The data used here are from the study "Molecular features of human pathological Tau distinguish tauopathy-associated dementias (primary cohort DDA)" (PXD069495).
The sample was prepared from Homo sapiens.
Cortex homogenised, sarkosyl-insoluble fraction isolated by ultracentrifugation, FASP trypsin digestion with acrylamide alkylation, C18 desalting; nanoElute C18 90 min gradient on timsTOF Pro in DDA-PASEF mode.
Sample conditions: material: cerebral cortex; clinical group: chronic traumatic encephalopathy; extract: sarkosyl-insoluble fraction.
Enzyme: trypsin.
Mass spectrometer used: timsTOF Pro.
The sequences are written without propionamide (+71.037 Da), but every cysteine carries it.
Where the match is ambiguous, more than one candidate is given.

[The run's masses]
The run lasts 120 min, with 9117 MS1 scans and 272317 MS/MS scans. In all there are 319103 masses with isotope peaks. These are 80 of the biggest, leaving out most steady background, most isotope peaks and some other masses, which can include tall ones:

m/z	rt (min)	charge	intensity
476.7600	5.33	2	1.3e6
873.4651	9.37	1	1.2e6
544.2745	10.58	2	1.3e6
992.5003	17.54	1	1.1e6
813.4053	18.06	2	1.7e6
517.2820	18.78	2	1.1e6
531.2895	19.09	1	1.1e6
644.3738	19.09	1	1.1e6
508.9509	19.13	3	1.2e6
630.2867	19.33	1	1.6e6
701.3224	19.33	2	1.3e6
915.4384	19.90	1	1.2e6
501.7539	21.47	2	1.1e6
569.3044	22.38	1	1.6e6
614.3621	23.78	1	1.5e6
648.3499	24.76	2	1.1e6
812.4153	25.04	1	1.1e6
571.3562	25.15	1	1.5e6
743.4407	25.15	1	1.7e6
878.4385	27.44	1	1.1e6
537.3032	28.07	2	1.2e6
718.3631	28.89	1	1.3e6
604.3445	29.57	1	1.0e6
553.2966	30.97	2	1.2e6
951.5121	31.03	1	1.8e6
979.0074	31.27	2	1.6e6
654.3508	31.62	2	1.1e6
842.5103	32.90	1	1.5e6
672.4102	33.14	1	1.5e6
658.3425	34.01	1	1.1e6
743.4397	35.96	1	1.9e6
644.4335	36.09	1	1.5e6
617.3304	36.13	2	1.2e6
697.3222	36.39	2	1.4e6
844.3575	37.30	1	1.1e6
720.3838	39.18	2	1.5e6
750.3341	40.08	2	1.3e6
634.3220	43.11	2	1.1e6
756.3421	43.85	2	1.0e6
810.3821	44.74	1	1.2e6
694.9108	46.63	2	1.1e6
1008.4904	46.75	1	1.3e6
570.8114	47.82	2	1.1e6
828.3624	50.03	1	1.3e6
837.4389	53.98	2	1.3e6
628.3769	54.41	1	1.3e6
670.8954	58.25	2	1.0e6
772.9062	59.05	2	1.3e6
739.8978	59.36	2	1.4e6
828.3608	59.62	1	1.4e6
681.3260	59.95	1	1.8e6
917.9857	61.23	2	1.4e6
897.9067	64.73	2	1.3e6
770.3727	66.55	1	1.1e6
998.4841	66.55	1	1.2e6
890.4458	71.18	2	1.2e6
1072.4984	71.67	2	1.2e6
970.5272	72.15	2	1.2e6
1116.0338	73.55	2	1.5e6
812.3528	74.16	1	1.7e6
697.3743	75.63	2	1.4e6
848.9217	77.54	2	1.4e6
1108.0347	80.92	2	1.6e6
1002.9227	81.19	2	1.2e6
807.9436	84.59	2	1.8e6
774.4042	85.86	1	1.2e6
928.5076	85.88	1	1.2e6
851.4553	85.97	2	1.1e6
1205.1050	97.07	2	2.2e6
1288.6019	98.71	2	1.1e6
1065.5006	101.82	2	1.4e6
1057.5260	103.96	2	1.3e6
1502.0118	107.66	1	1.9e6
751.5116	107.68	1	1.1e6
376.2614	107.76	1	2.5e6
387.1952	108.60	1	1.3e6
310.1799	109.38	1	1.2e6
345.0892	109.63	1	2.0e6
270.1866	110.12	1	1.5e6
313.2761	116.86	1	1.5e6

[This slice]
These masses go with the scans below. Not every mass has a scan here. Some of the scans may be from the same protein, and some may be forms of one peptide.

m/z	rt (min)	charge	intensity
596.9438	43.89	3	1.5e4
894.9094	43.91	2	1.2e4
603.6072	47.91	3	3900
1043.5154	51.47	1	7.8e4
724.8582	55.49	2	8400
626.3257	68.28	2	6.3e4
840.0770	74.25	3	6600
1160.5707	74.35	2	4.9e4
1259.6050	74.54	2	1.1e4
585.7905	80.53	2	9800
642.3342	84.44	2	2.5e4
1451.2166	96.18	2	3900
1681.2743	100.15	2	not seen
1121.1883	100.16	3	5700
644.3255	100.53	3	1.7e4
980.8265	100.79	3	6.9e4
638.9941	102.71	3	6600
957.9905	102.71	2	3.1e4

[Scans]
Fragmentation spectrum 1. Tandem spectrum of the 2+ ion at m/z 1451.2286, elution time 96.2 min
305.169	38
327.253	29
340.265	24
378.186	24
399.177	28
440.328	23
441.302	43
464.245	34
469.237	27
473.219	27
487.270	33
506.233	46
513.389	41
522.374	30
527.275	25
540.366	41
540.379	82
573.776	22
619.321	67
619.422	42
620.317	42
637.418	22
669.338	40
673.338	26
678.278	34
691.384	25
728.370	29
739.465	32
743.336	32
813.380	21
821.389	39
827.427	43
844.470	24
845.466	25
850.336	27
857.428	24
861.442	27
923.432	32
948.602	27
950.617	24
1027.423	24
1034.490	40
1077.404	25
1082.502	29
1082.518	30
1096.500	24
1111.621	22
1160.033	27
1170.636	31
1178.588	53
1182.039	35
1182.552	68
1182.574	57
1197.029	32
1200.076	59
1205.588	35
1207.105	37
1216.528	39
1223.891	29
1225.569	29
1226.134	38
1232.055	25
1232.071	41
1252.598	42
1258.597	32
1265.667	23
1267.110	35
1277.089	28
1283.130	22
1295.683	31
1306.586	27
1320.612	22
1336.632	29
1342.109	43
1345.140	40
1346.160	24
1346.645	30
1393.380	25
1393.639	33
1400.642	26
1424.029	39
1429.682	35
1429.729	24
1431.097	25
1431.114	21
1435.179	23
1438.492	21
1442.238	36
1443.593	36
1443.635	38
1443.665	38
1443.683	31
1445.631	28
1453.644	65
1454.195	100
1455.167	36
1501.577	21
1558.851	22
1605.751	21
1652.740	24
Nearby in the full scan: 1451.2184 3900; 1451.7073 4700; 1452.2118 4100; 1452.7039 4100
ID: VILITPTPLCETAWEEQCIIQGCK (90%)
Source protein: Isoamyl acetate-hydrolyzing esterase 1 homolog (IAH1, Q2TAA2)
Ions assigned:
b5: 540.379
y5: 619.321
y4: 506.233
b6-H2O: 619.422
y20 2+: 1232.071
y22 2+: 1345.140
precursor-H2O 2+: 1442.238
b5-H2O: 522.374
y17 2+: 1082.502
y22-NH3 2+: 1336.632
b9: 948.602
y3: 378.186
b6: 637.418

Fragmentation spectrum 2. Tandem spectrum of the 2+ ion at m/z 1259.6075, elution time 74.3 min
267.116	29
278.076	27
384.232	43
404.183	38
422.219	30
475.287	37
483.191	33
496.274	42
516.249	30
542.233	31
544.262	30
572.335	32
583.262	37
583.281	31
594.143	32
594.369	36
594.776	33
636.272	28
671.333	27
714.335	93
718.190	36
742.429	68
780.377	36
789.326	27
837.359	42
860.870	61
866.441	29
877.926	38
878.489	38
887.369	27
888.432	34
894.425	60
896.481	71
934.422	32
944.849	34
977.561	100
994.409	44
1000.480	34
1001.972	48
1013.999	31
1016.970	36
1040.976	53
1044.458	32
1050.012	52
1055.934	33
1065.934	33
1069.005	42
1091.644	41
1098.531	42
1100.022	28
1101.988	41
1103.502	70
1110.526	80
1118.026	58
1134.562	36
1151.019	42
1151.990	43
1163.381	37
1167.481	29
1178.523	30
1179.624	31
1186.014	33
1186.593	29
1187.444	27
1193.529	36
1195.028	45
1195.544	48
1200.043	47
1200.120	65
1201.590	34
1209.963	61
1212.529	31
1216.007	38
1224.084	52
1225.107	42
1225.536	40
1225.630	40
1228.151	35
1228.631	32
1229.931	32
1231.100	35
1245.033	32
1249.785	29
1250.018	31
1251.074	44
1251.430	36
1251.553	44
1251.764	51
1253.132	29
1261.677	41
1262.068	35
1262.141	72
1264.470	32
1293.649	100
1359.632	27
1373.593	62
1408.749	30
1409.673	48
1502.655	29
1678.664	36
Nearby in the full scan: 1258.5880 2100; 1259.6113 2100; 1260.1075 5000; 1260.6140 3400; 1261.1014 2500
ID: VVNAPIFHVNSDDPEAVMYVCK (90%)
Source protein: 2-oxoglutarate dehydrogenase complex component E1 (OGDH, Q02218)
Ions assigned:
b12: 1293.649
b9: 977.561
y5: 714.335
y9: 1110.526
y19 2+: 1103.502
b17-NH3 2+: 894.425
b19-H2O 2+: 1040.976
b19 2+: 1050.012
precursor-NH3 2+: 1251.074
y10: 1225.536
b8: 878.489
b6: 594.369
y4: 583.281

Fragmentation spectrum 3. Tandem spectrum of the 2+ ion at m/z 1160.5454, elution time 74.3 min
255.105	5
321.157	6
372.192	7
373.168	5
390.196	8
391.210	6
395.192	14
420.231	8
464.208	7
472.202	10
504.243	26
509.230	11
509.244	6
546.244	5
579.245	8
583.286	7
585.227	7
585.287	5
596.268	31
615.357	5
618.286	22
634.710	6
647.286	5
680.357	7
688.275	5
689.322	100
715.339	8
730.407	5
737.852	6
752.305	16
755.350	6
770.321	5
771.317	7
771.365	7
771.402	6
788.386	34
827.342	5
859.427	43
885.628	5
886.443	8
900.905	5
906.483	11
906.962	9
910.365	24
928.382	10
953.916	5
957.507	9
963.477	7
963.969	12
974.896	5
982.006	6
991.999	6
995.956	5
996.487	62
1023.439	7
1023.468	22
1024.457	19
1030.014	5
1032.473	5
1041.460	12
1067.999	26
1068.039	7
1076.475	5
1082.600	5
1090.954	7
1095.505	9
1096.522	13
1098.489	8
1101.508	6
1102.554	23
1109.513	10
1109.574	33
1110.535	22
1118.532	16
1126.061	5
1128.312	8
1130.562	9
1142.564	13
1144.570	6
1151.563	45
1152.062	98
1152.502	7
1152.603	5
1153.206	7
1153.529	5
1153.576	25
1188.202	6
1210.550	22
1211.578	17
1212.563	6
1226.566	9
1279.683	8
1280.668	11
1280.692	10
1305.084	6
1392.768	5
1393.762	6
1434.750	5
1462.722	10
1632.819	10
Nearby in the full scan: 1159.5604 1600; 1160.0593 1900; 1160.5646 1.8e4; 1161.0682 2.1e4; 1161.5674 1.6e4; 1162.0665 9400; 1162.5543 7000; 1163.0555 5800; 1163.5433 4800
Relative to scan 2, this peptide measures about 198.12 Da lighter. Recurring here: that scan's y4 and y9. Shifted by that mass: scan 2's b8 to 680.357 (b6 here), b12 to 1095.505 (b10 here).
ID: NAPIFHVNSDDPEAVMYVCK (60%)
Source protein: 2-oxoglutarate dehydrogenase complex component E1 (OGDH, Q02218), if the peptide is right
Ions assigned:
y18 2+: 1067.999
y9: 1110.535
b11: 1210.550
b10: 1095.505
y3: 420.231
y4: 583.286
b6: 680.357
b9-NH3: 963.477
y2: 321.157
y16-H2O 2+: 953.916

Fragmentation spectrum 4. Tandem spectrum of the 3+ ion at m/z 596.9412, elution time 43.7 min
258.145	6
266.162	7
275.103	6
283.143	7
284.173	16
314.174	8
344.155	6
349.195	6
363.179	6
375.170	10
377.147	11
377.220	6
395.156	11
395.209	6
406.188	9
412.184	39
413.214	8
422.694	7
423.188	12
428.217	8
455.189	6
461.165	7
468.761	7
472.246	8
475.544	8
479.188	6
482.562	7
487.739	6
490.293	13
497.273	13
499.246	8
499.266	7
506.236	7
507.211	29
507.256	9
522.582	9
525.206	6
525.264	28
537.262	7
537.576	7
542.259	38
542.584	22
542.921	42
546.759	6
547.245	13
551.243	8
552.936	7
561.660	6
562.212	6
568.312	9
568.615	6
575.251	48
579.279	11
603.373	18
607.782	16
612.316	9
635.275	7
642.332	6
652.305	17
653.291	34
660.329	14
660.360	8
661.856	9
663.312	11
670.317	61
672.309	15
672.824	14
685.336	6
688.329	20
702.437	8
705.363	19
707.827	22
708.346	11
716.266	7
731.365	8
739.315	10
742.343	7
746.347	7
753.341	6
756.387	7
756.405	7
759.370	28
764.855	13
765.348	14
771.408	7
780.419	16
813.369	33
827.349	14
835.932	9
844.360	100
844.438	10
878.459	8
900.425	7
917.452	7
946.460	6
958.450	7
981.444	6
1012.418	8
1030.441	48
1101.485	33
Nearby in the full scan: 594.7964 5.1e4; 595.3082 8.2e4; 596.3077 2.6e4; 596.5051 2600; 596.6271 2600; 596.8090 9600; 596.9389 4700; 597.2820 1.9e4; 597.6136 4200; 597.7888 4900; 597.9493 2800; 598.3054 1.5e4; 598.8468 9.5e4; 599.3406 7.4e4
ID: YPNAELAWCQEEHK (99%)
Source protein: 2-oxoglutarate dehydrogenase complex component E1 (OGDH, Q02218)
Ions assigned:
y6: 844.360
y5: 670.317
b5: 575.251
y7: 1030.441
y13 3+ isotope: 542.921
PNAE internal: 412.184
y4: 542.259
y5-NH3: 653.291
y13 2+: 813.369
y8: 1101.485
y7-NH3 2+: 507.211
b7: 759.370
y11 2+: 707.827
y13 3+: 542.584
b6: 688.329
y5-H2O: 652.305
y9 2+: 607.782
y2: 284.173
y10 2+: 672.309
y6-NH3: 827.349
y12 2+: 764.855
y10-H2O 2+: 663.312
b3: 375.170
y7-H2O: 1012.418
y3: 413.214
y8 2+: 551.243
NAEL internal: 428.217
AEL internal: 314.174
PNA internal: 283.143
b7-NH3: 742.343
y2-H2O: 266.162
y3-H2O: 395.209

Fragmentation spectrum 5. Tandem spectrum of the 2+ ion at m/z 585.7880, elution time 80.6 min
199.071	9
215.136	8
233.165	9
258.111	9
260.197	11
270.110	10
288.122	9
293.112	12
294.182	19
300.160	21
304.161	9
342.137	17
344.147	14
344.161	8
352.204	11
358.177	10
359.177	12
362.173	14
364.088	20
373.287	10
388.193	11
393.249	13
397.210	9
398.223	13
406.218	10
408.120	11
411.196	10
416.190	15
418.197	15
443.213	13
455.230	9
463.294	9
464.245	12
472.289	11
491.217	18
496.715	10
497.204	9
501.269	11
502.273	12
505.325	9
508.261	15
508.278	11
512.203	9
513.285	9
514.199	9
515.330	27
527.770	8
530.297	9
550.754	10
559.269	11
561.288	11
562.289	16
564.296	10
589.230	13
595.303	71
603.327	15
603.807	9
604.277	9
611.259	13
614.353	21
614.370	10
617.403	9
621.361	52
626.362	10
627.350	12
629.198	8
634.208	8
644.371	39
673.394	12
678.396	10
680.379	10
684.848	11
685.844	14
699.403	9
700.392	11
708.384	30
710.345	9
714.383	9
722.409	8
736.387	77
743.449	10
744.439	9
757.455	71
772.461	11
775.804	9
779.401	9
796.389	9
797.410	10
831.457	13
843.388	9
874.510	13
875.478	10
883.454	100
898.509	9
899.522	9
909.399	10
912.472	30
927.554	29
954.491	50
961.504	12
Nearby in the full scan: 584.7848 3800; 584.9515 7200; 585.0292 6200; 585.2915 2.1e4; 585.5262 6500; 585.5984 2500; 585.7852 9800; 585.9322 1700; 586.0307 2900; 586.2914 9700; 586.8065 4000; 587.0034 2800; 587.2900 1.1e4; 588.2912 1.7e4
ID: DTAFDLDVFK (99%)
Source protein: 2-oxoglutarate dehydrogenase complex component E1 (OGDH, Q02218)
Ions assigned:
y7: 883.454
y6: 736.387
y5: 621.361
y8: 954.491
y2: 294.182
FDLD internal: 491.217
DLD internal: 344.147
DVF internal: 362.173
DLDV internal: 443.213
y3: 393.249
y4: 508.278
b3-H2O: 270.110
b2-H2O: 199.071
b3: 288.122

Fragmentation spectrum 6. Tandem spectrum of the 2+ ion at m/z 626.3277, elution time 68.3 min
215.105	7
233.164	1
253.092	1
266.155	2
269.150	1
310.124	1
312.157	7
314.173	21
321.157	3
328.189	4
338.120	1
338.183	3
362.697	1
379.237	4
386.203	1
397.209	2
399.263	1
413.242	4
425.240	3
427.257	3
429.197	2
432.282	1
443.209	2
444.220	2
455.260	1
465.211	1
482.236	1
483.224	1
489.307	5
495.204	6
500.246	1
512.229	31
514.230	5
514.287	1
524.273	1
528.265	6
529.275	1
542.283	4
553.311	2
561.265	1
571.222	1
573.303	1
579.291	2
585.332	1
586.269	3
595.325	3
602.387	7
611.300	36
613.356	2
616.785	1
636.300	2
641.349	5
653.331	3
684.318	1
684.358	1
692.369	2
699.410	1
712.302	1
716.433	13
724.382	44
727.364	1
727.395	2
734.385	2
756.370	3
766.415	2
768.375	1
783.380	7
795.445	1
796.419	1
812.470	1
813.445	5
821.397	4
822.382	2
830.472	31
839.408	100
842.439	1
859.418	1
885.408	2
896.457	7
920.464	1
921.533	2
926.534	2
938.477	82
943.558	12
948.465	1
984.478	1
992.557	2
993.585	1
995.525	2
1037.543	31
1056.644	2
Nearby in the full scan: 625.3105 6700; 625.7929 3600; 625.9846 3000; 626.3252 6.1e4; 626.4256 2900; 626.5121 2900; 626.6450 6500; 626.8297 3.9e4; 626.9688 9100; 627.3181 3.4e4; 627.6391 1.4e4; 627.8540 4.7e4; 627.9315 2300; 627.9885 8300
ID: DVVVDLVCYR (99%)
Source protein: 2-oxoglutarate dehydrogenase complex component E1 (OGDH, Q02218) (or a close relative)
Ions assigned:
y6: 839.408
y7: 938.477
y5: 724.382
y4: 611.300
y3: 512.229
y8: 1037.543
b3: 314.173
b2: 215.105
b8-H2O: 896.457
y3-NH3: 495.204
b5: 528.265
b6: 641.349
VDL internal: 328.189
y6-H2O: 821.397
b4: 413.242
VVDL internal: 427.257
y2: 338.183
y2-NH3: 321.157
y6-NH3: 822.382
a6: 613.356
y7-H2O: 920.464
CY-CO internal: 310.124
CY internal: 338.120
y5 2+: 362.697

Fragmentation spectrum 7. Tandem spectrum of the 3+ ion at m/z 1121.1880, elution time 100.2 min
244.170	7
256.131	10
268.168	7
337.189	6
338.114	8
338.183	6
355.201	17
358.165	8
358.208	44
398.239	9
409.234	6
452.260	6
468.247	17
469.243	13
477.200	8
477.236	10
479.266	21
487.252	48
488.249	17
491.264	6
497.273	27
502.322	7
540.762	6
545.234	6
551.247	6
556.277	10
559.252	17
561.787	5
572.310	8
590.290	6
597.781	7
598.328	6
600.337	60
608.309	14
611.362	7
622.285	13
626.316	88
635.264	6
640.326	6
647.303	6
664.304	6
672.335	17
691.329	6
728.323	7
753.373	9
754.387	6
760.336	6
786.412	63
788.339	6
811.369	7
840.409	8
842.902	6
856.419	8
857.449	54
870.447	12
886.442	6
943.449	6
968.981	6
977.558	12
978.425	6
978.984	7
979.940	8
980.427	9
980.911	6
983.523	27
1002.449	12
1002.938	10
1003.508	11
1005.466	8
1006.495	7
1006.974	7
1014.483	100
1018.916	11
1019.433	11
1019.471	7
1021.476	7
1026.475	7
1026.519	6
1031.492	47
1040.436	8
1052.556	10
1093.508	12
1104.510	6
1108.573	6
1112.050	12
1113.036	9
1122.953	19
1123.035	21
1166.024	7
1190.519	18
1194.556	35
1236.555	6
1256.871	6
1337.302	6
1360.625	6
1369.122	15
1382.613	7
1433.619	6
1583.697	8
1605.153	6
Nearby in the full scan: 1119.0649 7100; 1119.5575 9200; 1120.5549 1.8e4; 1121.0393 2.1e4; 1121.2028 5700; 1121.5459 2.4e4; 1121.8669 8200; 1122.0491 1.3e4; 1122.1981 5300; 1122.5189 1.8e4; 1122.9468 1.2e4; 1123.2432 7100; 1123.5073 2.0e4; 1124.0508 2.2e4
ID: SAPVAAEPFLSGTSSNYVEEMYCAWLENPK (99%)
Source protein: 2-oxoglutarate dehydrogenase complex component E1 (OGDH, Q02218)
Ions assigned:
y8-NH3: 1014.483
b7: 626.316
y6: 786.412
y5: 600.337
y7: 857.449
y4: 487.252
y8: 1031.492
y3: 358.208
y9: 1194.556
b10: 983.523
b6: 497.273
b6-H2O: 479.266
PVAAE internal: 468.247
b4: 355.201
b7-H2O: 608.309
y4-H2O: 469.243
b9: 870.447
b3: 256.131
b11-H2O: 1052.556
y15 2+: 980.427
y7-NH3: 840.409
y12: 1583.697
y2: 244.170
APV internal: 268.168
y9 2+: 597.781
b4-H2O: 337.189

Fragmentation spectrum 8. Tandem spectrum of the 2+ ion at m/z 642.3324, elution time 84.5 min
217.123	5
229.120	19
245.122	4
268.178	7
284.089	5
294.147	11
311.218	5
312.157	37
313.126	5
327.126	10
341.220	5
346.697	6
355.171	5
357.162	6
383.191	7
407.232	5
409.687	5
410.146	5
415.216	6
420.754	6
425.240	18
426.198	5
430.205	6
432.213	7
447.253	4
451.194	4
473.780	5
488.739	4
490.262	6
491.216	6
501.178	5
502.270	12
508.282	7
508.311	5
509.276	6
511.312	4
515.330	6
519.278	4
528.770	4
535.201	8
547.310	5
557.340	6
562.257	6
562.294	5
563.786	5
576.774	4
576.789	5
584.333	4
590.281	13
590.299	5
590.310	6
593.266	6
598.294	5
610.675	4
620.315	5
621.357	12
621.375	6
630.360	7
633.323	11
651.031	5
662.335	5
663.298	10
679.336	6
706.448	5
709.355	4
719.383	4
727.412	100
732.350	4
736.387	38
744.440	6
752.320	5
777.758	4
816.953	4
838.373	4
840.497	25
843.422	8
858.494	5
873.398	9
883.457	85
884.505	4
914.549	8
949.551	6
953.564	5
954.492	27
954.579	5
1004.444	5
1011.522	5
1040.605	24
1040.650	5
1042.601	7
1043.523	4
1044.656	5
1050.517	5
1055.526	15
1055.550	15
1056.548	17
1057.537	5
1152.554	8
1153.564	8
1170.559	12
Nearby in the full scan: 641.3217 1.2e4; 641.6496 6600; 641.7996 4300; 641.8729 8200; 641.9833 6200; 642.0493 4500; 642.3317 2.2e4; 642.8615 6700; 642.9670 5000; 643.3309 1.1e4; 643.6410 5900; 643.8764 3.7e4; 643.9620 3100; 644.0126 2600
Against scan 5, this peptide measures about 113.09 Da heavier. The peaks in common include scan 5's y4, y5, y6, y7 and y8.
ID: LDTAFDLDVFK (99%)
Source protein: 2-oxoglutarate dehydrogenase complex component E1 (OGDH, Q02218)
Ions assigned:
y7: 883.457
y6: 736.387
b3-H2O: 312.157
y8: 954.492
b2: 229.120
y9 isotope: 1056.548
y9: 1055.550
y5: 621.357
y10: 1170.559
precursor-H2O 2+: 633.323
b6: 663.298
b8-H2O: 873.398
y10-NH3: 1153.564
y10-H2O: 1152.554
b4-H2O: 383.191
y4: 508.282
FDLD internal: 491.216
y4-H2O: 490.262
y10-H2O 2+: 576.789
y9-H2O 2+: 519.278

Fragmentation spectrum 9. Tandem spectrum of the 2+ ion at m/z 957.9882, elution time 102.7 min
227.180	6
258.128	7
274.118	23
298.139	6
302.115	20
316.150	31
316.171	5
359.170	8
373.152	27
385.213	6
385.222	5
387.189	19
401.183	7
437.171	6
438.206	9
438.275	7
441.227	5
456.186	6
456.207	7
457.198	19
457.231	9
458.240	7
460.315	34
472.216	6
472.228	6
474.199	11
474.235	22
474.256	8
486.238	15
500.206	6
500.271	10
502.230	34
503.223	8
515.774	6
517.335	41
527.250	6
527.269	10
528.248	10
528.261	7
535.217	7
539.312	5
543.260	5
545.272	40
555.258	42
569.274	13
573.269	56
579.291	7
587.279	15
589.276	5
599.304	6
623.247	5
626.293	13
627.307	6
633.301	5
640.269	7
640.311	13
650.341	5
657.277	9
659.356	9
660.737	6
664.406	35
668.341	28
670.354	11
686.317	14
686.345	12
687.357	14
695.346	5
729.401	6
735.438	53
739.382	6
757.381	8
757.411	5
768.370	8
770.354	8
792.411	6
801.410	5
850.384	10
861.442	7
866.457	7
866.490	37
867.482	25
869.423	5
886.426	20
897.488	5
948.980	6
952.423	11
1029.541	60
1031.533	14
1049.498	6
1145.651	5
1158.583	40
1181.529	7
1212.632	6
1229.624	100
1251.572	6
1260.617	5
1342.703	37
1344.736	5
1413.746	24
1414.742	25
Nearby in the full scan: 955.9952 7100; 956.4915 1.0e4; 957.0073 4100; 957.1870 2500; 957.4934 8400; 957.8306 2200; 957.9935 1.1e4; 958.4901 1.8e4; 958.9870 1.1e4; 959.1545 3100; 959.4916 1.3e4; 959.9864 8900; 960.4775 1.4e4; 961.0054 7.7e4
ID: TVDWALAEYMAFGSLLK (99%)
Source protein: 2-oxoglutarate dehydrogenase complex component E1 (OGDH, Q02218) (or a close relative)
Ions assigned:
y11: 1229.624
y9: 1029.541
b5: 573.269
y7: 735.438
b5-H2O: 555.258
y5: 517.335
y10: 1158.583
a5: 545.272
y8: 866.490
y12: 1342.703
y6: 664.406
y4: 460.315
b4: 502.230
b3: 316.150
b6-H2O: 668.341
DWA internal: 373.152
y13 isotope: 1414.742
y13: 1413.746
DW-CO internal: 274.118
a4: 474.235
DW internal: 302.115
b8: 886.426
DWAL internal: 486.238
b6: 686.345
b7: 757.381
VDW internal: 401.183
VDWA internal: 472.216
b9: 1049.498
b7-H2O: 739.382
precursor-H2O 2+: 948.980
b11: 1251.572
b3-H2O: 298.139

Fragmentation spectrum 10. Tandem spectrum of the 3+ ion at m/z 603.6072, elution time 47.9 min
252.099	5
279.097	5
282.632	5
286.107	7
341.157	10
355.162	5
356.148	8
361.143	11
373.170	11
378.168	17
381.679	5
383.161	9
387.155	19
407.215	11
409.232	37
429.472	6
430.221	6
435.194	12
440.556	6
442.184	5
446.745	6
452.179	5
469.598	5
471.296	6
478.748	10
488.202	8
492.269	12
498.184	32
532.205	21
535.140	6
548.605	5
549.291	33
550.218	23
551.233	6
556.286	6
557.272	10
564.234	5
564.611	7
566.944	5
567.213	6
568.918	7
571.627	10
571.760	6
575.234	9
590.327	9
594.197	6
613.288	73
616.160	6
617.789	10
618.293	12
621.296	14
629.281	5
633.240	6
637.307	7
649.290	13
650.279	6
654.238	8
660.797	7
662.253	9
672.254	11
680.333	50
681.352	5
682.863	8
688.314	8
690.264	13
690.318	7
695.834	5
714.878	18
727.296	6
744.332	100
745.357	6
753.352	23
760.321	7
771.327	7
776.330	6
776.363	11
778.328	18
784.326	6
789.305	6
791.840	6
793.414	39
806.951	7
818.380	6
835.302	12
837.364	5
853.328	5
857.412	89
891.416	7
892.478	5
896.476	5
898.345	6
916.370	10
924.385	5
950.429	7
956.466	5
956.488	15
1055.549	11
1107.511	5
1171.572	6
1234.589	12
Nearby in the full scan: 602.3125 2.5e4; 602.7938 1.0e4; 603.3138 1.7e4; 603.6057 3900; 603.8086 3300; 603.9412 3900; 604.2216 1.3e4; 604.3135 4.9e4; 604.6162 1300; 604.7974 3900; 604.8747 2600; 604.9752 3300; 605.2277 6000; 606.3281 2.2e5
ID: SSEN(+0.98)GVDYVIMGM(+15.99)PHR (98%)
Source protein: 2-oxoglutarate dehydrogenase complex component E1 (OGDH, Q02218)
Ions assigned:
y6: 744.332
y7: 857.412
y5: 613.288
y6-CH4SO: 680.333
y7-CH4SO: 793.414
y3: 409.232
y5-CH4SO: 549.291
y13 2+: 753.352
N(+0.98)GVD internal: 387.155
VDY internal: 378.168
y8: 956.488
b7: 690.264
y10 2+ isotope: 618.293
y4-CH4SO: 492.269
y10: 1234.589
b7-H2O: 672.254
y9-CH4SO: 1055.549
y8 2+: 478.748
y10 2+: 617.789
b6: 575.234
b3-H2O: 286.107
y8-CH4SO 2+: 446.745
y6-NH3: 727.296
b8: 853.328
y12 2+: 695.834

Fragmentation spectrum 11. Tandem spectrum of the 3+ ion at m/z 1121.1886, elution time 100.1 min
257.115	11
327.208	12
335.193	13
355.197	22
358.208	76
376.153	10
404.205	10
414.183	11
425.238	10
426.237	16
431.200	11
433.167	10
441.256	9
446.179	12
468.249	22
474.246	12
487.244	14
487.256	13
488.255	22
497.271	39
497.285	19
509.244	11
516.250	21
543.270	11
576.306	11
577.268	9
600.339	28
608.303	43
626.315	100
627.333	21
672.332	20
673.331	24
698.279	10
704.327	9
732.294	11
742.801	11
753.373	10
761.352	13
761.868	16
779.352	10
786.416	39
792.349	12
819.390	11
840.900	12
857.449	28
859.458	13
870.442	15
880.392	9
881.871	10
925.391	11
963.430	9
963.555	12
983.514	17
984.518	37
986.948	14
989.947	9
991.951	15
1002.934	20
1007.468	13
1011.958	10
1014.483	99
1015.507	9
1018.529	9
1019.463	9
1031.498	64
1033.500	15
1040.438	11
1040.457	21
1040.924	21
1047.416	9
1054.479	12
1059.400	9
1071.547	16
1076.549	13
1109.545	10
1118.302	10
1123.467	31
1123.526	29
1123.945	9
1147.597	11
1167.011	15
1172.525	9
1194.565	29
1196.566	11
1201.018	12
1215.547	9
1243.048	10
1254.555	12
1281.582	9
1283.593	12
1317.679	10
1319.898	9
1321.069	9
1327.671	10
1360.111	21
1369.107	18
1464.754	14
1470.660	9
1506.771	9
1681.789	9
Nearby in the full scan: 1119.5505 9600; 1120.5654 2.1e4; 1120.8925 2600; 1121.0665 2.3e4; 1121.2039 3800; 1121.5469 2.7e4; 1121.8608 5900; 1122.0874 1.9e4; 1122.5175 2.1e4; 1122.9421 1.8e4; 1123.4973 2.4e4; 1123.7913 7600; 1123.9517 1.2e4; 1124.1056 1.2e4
The same precursor as scan 7 and at about the same time. The peaks in common include that scan's b10, y3, y4, y5, y6, y7, y8 and y9.
ID: SAPVAAEPFLSGTSSNYVEEMYCAWLENPK (90%)
Source protein: 2-oxoglutarate dehydrogenase complex component E1 (OGDH, Q02218)
Ions assigned:
b7: 626.315
y8-NH3: 1014.483
y3: 358.208
y8: 1031.498
b7-H2O: 608.303
b6: 497.271
y6: 786.416
y9: 1194.565
y5: 600.339
y7: 857.449
PVAAE internal: 468.249
b4: 355.197
y8 2+: 516.250
y23-NH3 2+: 1360.111
b10: 983.514
b5: 426.237
b9: 870.442
y4: 487.256
y12 2+: 792.349
b12-H2O: 1109.545

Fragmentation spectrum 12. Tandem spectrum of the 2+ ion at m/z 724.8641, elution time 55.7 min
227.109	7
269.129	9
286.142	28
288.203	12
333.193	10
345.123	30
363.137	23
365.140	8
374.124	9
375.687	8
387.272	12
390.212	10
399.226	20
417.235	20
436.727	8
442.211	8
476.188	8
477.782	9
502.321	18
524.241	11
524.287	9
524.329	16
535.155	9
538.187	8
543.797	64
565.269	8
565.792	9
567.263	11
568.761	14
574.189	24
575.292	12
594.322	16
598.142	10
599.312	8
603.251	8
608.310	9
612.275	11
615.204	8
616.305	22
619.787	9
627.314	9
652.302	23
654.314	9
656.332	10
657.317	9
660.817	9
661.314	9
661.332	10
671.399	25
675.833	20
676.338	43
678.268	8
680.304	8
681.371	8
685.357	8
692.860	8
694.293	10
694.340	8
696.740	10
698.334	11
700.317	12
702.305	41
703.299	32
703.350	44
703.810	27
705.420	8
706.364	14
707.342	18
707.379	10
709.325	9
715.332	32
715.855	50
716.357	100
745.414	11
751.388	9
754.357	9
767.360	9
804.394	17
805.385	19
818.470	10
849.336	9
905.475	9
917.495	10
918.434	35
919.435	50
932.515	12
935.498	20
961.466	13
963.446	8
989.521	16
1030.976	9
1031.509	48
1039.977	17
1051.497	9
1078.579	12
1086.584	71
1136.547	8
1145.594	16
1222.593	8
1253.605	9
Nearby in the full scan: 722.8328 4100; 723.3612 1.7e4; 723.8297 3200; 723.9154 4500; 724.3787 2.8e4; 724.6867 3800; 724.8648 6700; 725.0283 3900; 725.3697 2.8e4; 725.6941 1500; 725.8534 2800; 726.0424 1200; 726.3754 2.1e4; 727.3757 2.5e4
ID: CSTPGNFFHVLR (99%)
Source protein: 2-oxoglutarate dehydrogenase complex component E1 (OGDH, Q02218)
Ions assigned:
precursor-NH3 2+: 716.357
y9: 1086.584
y9 2+: 543.797
precursor-H2O 2+: 715.855
b3-H2O: 345.123
STP internal: 286.142
y5: 671.399
b3: 363.137
y4: 524.329
y10 2+: 594.322
y8: 989.521
y7: 932.515
y2: 288.203
PGNFFH internal: 700.317
y3: 387.272
y6: 818.470

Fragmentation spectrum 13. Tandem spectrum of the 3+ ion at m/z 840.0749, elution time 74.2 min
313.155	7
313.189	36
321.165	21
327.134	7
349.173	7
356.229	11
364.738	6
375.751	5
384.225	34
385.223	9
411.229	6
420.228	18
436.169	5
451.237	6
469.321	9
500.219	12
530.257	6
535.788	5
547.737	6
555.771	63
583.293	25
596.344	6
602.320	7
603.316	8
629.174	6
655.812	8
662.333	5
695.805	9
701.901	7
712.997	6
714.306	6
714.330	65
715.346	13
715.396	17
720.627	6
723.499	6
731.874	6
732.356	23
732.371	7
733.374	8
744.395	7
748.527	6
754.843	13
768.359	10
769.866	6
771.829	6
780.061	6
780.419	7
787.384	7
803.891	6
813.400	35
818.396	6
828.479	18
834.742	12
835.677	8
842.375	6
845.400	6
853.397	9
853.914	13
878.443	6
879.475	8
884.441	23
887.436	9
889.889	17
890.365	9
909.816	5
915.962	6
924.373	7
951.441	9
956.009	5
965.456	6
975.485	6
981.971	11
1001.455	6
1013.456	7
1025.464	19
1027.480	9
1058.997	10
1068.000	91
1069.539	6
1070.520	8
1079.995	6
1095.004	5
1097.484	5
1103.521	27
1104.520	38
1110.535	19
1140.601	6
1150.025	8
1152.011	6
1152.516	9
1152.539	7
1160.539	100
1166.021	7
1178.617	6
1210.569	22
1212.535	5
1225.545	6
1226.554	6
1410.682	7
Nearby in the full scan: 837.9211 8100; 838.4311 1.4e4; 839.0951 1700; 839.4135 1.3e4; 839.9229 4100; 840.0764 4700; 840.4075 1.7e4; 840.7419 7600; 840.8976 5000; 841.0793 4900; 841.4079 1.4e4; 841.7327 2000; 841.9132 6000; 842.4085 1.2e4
Same neutral mass as scan 2, at another charge and at about the same time. The peaks in common include that scan's y4, y5, y9, y10 and y19 2+.
ID: VVNAPIFHVNSDDPEAVMYVCK (99%)
Source protein: 2-oxoglutarate dehydrogenase complex component E1 (OGDH, Q02218)
Ions assigned:
y20 2+: 1160.539
y18 2+: 1068.000
y5: 714.330
y9 2+: 555.771
b3: 313.189
y6: 813.400
b4: 384.225
y19 2+: 1103.521
y4: 583.293
y7: 884.441
y2: 321.165
y9: 1110.535
y3: 420.228
a4: 356.229
y18-H2O 2+: 1058.997
y20-NH3 2+ isotope: 1152.516
y12 2+: 714.306
y10: 1225.545
y10 isotope: 1226.554
b11: 1178.617
y20-NH3 2+: 1152.011
y19-NH3 2+: 1095.004

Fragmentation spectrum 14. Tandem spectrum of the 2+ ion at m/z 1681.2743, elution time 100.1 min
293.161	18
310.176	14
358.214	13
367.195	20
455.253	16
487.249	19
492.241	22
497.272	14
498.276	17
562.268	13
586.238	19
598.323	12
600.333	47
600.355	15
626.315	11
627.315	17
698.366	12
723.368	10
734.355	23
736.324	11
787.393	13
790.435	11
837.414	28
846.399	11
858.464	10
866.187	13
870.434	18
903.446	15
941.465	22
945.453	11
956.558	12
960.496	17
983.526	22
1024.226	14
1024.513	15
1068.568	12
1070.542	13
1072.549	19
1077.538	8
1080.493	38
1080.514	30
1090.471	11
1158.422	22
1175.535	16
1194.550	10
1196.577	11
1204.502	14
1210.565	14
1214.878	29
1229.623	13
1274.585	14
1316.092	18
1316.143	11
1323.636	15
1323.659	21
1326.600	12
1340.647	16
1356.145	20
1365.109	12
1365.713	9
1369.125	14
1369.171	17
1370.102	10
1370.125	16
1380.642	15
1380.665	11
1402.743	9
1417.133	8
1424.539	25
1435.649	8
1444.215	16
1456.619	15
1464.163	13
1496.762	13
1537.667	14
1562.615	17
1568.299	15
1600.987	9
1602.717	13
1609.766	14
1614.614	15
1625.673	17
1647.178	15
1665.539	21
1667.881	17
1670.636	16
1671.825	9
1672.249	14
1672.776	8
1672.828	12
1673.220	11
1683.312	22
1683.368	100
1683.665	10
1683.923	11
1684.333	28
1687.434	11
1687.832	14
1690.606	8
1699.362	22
Same neutral mass as scan 7, in a different charge state and at about the same time. Recurring here: that scan's b6, b7, b9, b10, y3, y4, y5 and y9.
ID: SAPVAAEPFLSGTSSNYVEEMYCAWLENPK (90%)
Source protein: 2-oxoglutarate dehydrogenase complex component E1 (OGDH, Q02218)
Ions assigned:
y5: 600.333
b10: 983.526
y4: 487.249
b9: 870.434
precursor-H2O 2+: 1672.249
b6: 497.272
y3: 358.214
b11: 1070.542
a7: 598.323
b7: 626.315
b8: 723.368
y9: 1194.550
precursor-NH3 2+: 1672.776

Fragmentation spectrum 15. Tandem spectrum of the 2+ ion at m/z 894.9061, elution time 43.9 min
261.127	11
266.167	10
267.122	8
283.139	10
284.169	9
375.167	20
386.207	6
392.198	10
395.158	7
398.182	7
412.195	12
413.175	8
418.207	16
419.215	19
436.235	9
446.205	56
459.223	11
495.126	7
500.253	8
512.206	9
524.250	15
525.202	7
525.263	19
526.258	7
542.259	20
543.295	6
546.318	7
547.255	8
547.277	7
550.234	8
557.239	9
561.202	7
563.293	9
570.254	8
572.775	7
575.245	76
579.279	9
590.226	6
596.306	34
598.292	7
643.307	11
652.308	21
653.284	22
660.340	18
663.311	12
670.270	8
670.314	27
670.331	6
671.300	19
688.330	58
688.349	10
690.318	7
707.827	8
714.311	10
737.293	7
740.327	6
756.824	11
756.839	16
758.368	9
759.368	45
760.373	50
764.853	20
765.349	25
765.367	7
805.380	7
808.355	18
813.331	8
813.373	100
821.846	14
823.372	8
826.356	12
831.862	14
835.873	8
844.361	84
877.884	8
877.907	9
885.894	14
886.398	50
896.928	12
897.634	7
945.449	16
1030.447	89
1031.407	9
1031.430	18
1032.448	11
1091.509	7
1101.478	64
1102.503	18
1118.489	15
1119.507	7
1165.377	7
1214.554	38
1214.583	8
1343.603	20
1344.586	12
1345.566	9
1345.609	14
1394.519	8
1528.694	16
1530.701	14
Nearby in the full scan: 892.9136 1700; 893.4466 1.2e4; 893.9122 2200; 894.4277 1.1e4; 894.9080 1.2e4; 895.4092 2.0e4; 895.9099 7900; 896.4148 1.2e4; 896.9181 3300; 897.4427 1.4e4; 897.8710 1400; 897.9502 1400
The same neutral mass as scan 4, in a different charge state and at about the same time. Recurring here: scan 4's y4, y5, y6, y7, y8, y11 2+, y12 2+ and y13 2+.
ID: YPNAELAWCQEEHK (99%)
Source protein: 2-oxoglutarate dehydrogenase complex component E1 (OGDH, Q02218)
Ions assigned:
y13 2+: 813.373
y7: 1030.447
y6: 844.361
b5: 575.245
y8: 1101.478
b6: 688.330
b4: 446.205
precursor-NH3 2+: 886.398
b7: 759.368
y9: 1214.554
PNAELA internal: 596.306
y5: 670.314
y12 2+ isotope: 765.349
y5-NH3: 653.284
y5-H2O: 652.308
b3: 375.167
y10: 1343.603
y12 2+: 764.853
y4: 542.259
b6-NH3: 671.300
a6: 660.340
a4: 418.207
b8: 945.449
y12: 1528.694
y4-H2O: 524.250
b13 2+: 821.846
precursor-H2O 2+: 885.894
y10-H2O 2+: 663.311
y6-H2O: 826.356
b2: 261.127
PNA internal: 283.139
b5-H2O: 557.239
y2: 284.169
y11 2+: 707.827
a5: 547.255
b13-NH3 2+: 813.331
ELAW internal: 500.253
b9: 1119.507

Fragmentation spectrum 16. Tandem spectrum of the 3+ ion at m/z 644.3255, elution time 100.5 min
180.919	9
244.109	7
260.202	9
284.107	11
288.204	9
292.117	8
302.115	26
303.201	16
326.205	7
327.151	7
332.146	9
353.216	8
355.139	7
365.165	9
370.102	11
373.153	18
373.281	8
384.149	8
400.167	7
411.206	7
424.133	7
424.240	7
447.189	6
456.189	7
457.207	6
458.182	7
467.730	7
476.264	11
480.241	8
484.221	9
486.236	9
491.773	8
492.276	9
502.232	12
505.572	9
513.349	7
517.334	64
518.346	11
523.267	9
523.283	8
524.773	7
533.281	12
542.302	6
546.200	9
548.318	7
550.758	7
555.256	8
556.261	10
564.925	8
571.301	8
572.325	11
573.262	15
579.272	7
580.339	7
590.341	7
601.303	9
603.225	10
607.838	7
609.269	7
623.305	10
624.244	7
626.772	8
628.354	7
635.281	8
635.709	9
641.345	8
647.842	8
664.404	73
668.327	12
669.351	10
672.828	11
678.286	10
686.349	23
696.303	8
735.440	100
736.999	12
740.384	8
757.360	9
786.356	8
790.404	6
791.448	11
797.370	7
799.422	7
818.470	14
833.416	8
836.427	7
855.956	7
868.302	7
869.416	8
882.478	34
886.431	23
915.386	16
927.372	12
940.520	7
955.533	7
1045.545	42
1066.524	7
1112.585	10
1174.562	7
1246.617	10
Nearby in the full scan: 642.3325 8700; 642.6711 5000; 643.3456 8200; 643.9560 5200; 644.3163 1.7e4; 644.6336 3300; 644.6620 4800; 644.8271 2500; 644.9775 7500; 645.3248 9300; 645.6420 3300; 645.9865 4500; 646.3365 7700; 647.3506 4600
Relative to scan 9, this peptide measures about 15.99 Da heavier. Shared peaks include scan 9's b4, b5, b6, b8, y5, y6 and y7. Moved by the same mass: scan 9's y8 to 882.478, y9 to 1045.545, y10 to 1174.562.
ID: TVDWALAEYM(+15.99)AFGSLLK (99%)
Source protein: 2-oxoglutarate dehydrogenase complex component E1 (OGDH, Q02218) (or a close relative)
Ions assigned:
y7: 735.440
y6: 664.404
y5: 517.334
y9: 1045.545
y8: 882.478
b6: 686.349
b8: 886.431
DWA internal: 373.153
b5: 573.262
b6-H2O: 668.327
b4: 502.232
y11 2+: 623.305
y9 2+: 523.267
b4-H2O: 484.221
DWAL internal: 486.236
b5-H2O: 555.256
y3: 373.281
y10-NH3 2+: 579.272
y10: 1174.562
y14-H2O 2+: 799.422

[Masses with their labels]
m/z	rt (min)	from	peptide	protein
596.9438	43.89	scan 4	YPNAELAWCQEEHK	OGDH
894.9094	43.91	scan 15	YPNAELAWCQEEHK	OGDH
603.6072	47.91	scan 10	SSEN(+0.98)GVDYVIMGM(+15.99)PHR	OGDH
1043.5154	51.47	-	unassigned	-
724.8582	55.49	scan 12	CSTPGNFFHVLR	OGDH
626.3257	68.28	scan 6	DVVVDLVCYR	OGDH (or a close relative)
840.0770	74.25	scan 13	VVNAPIFHVNSDDPEAVMYVCK	OGDH
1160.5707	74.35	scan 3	NAPIFHVNSDDPEAVMYVCK (uncertain)	OGDH, if the peptide is right
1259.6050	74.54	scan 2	VVNAPIFHVNSDDPEAVMYVCK	OGDH
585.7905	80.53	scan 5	DTAFDLDVFK	OGDH
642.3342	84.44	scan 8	LDTAFDLDVFK	OGDH
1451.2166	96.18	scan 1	VILITPTPLCETAWEEQCIIQGCK	IAH1
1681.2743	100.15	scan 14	SAPVAAEPFLSGTSSNYVEEMYCAWLENPK	OGDH
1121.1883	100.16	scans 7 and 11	SAPVAAEPFLSGTSSNYVEEMYCAWLENPK	OGDH
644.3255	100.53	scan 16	TVDWALAEYM(+15.99)AFGSLLK	OGDH (or a close relative)
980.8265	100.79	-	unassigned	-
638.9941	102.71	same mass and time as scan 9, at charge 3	TVDWALAEYMAFGSLLK	OGDH (or a close relative)
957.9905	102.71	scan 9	TVDWALAEYMAFGSLLK	OGDH (or a close relative)

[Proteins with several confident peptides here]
- Scans 2, 4, 5, 6, 7, 8, 9, 10, 11, 12, 13, 14, 15 and 16: 9 peptides of 2-oxoglutarate dehydrogenase complex component E1 (OGDH, Q02218). These scans cover residues 41-70, 297-312, 467-488, 500-509, 650-666, 832-843, 948-961 and 1010-1020 of its 1023 residues. 2 of the peptides could also come from a close relative. Scan 3 may belong here too.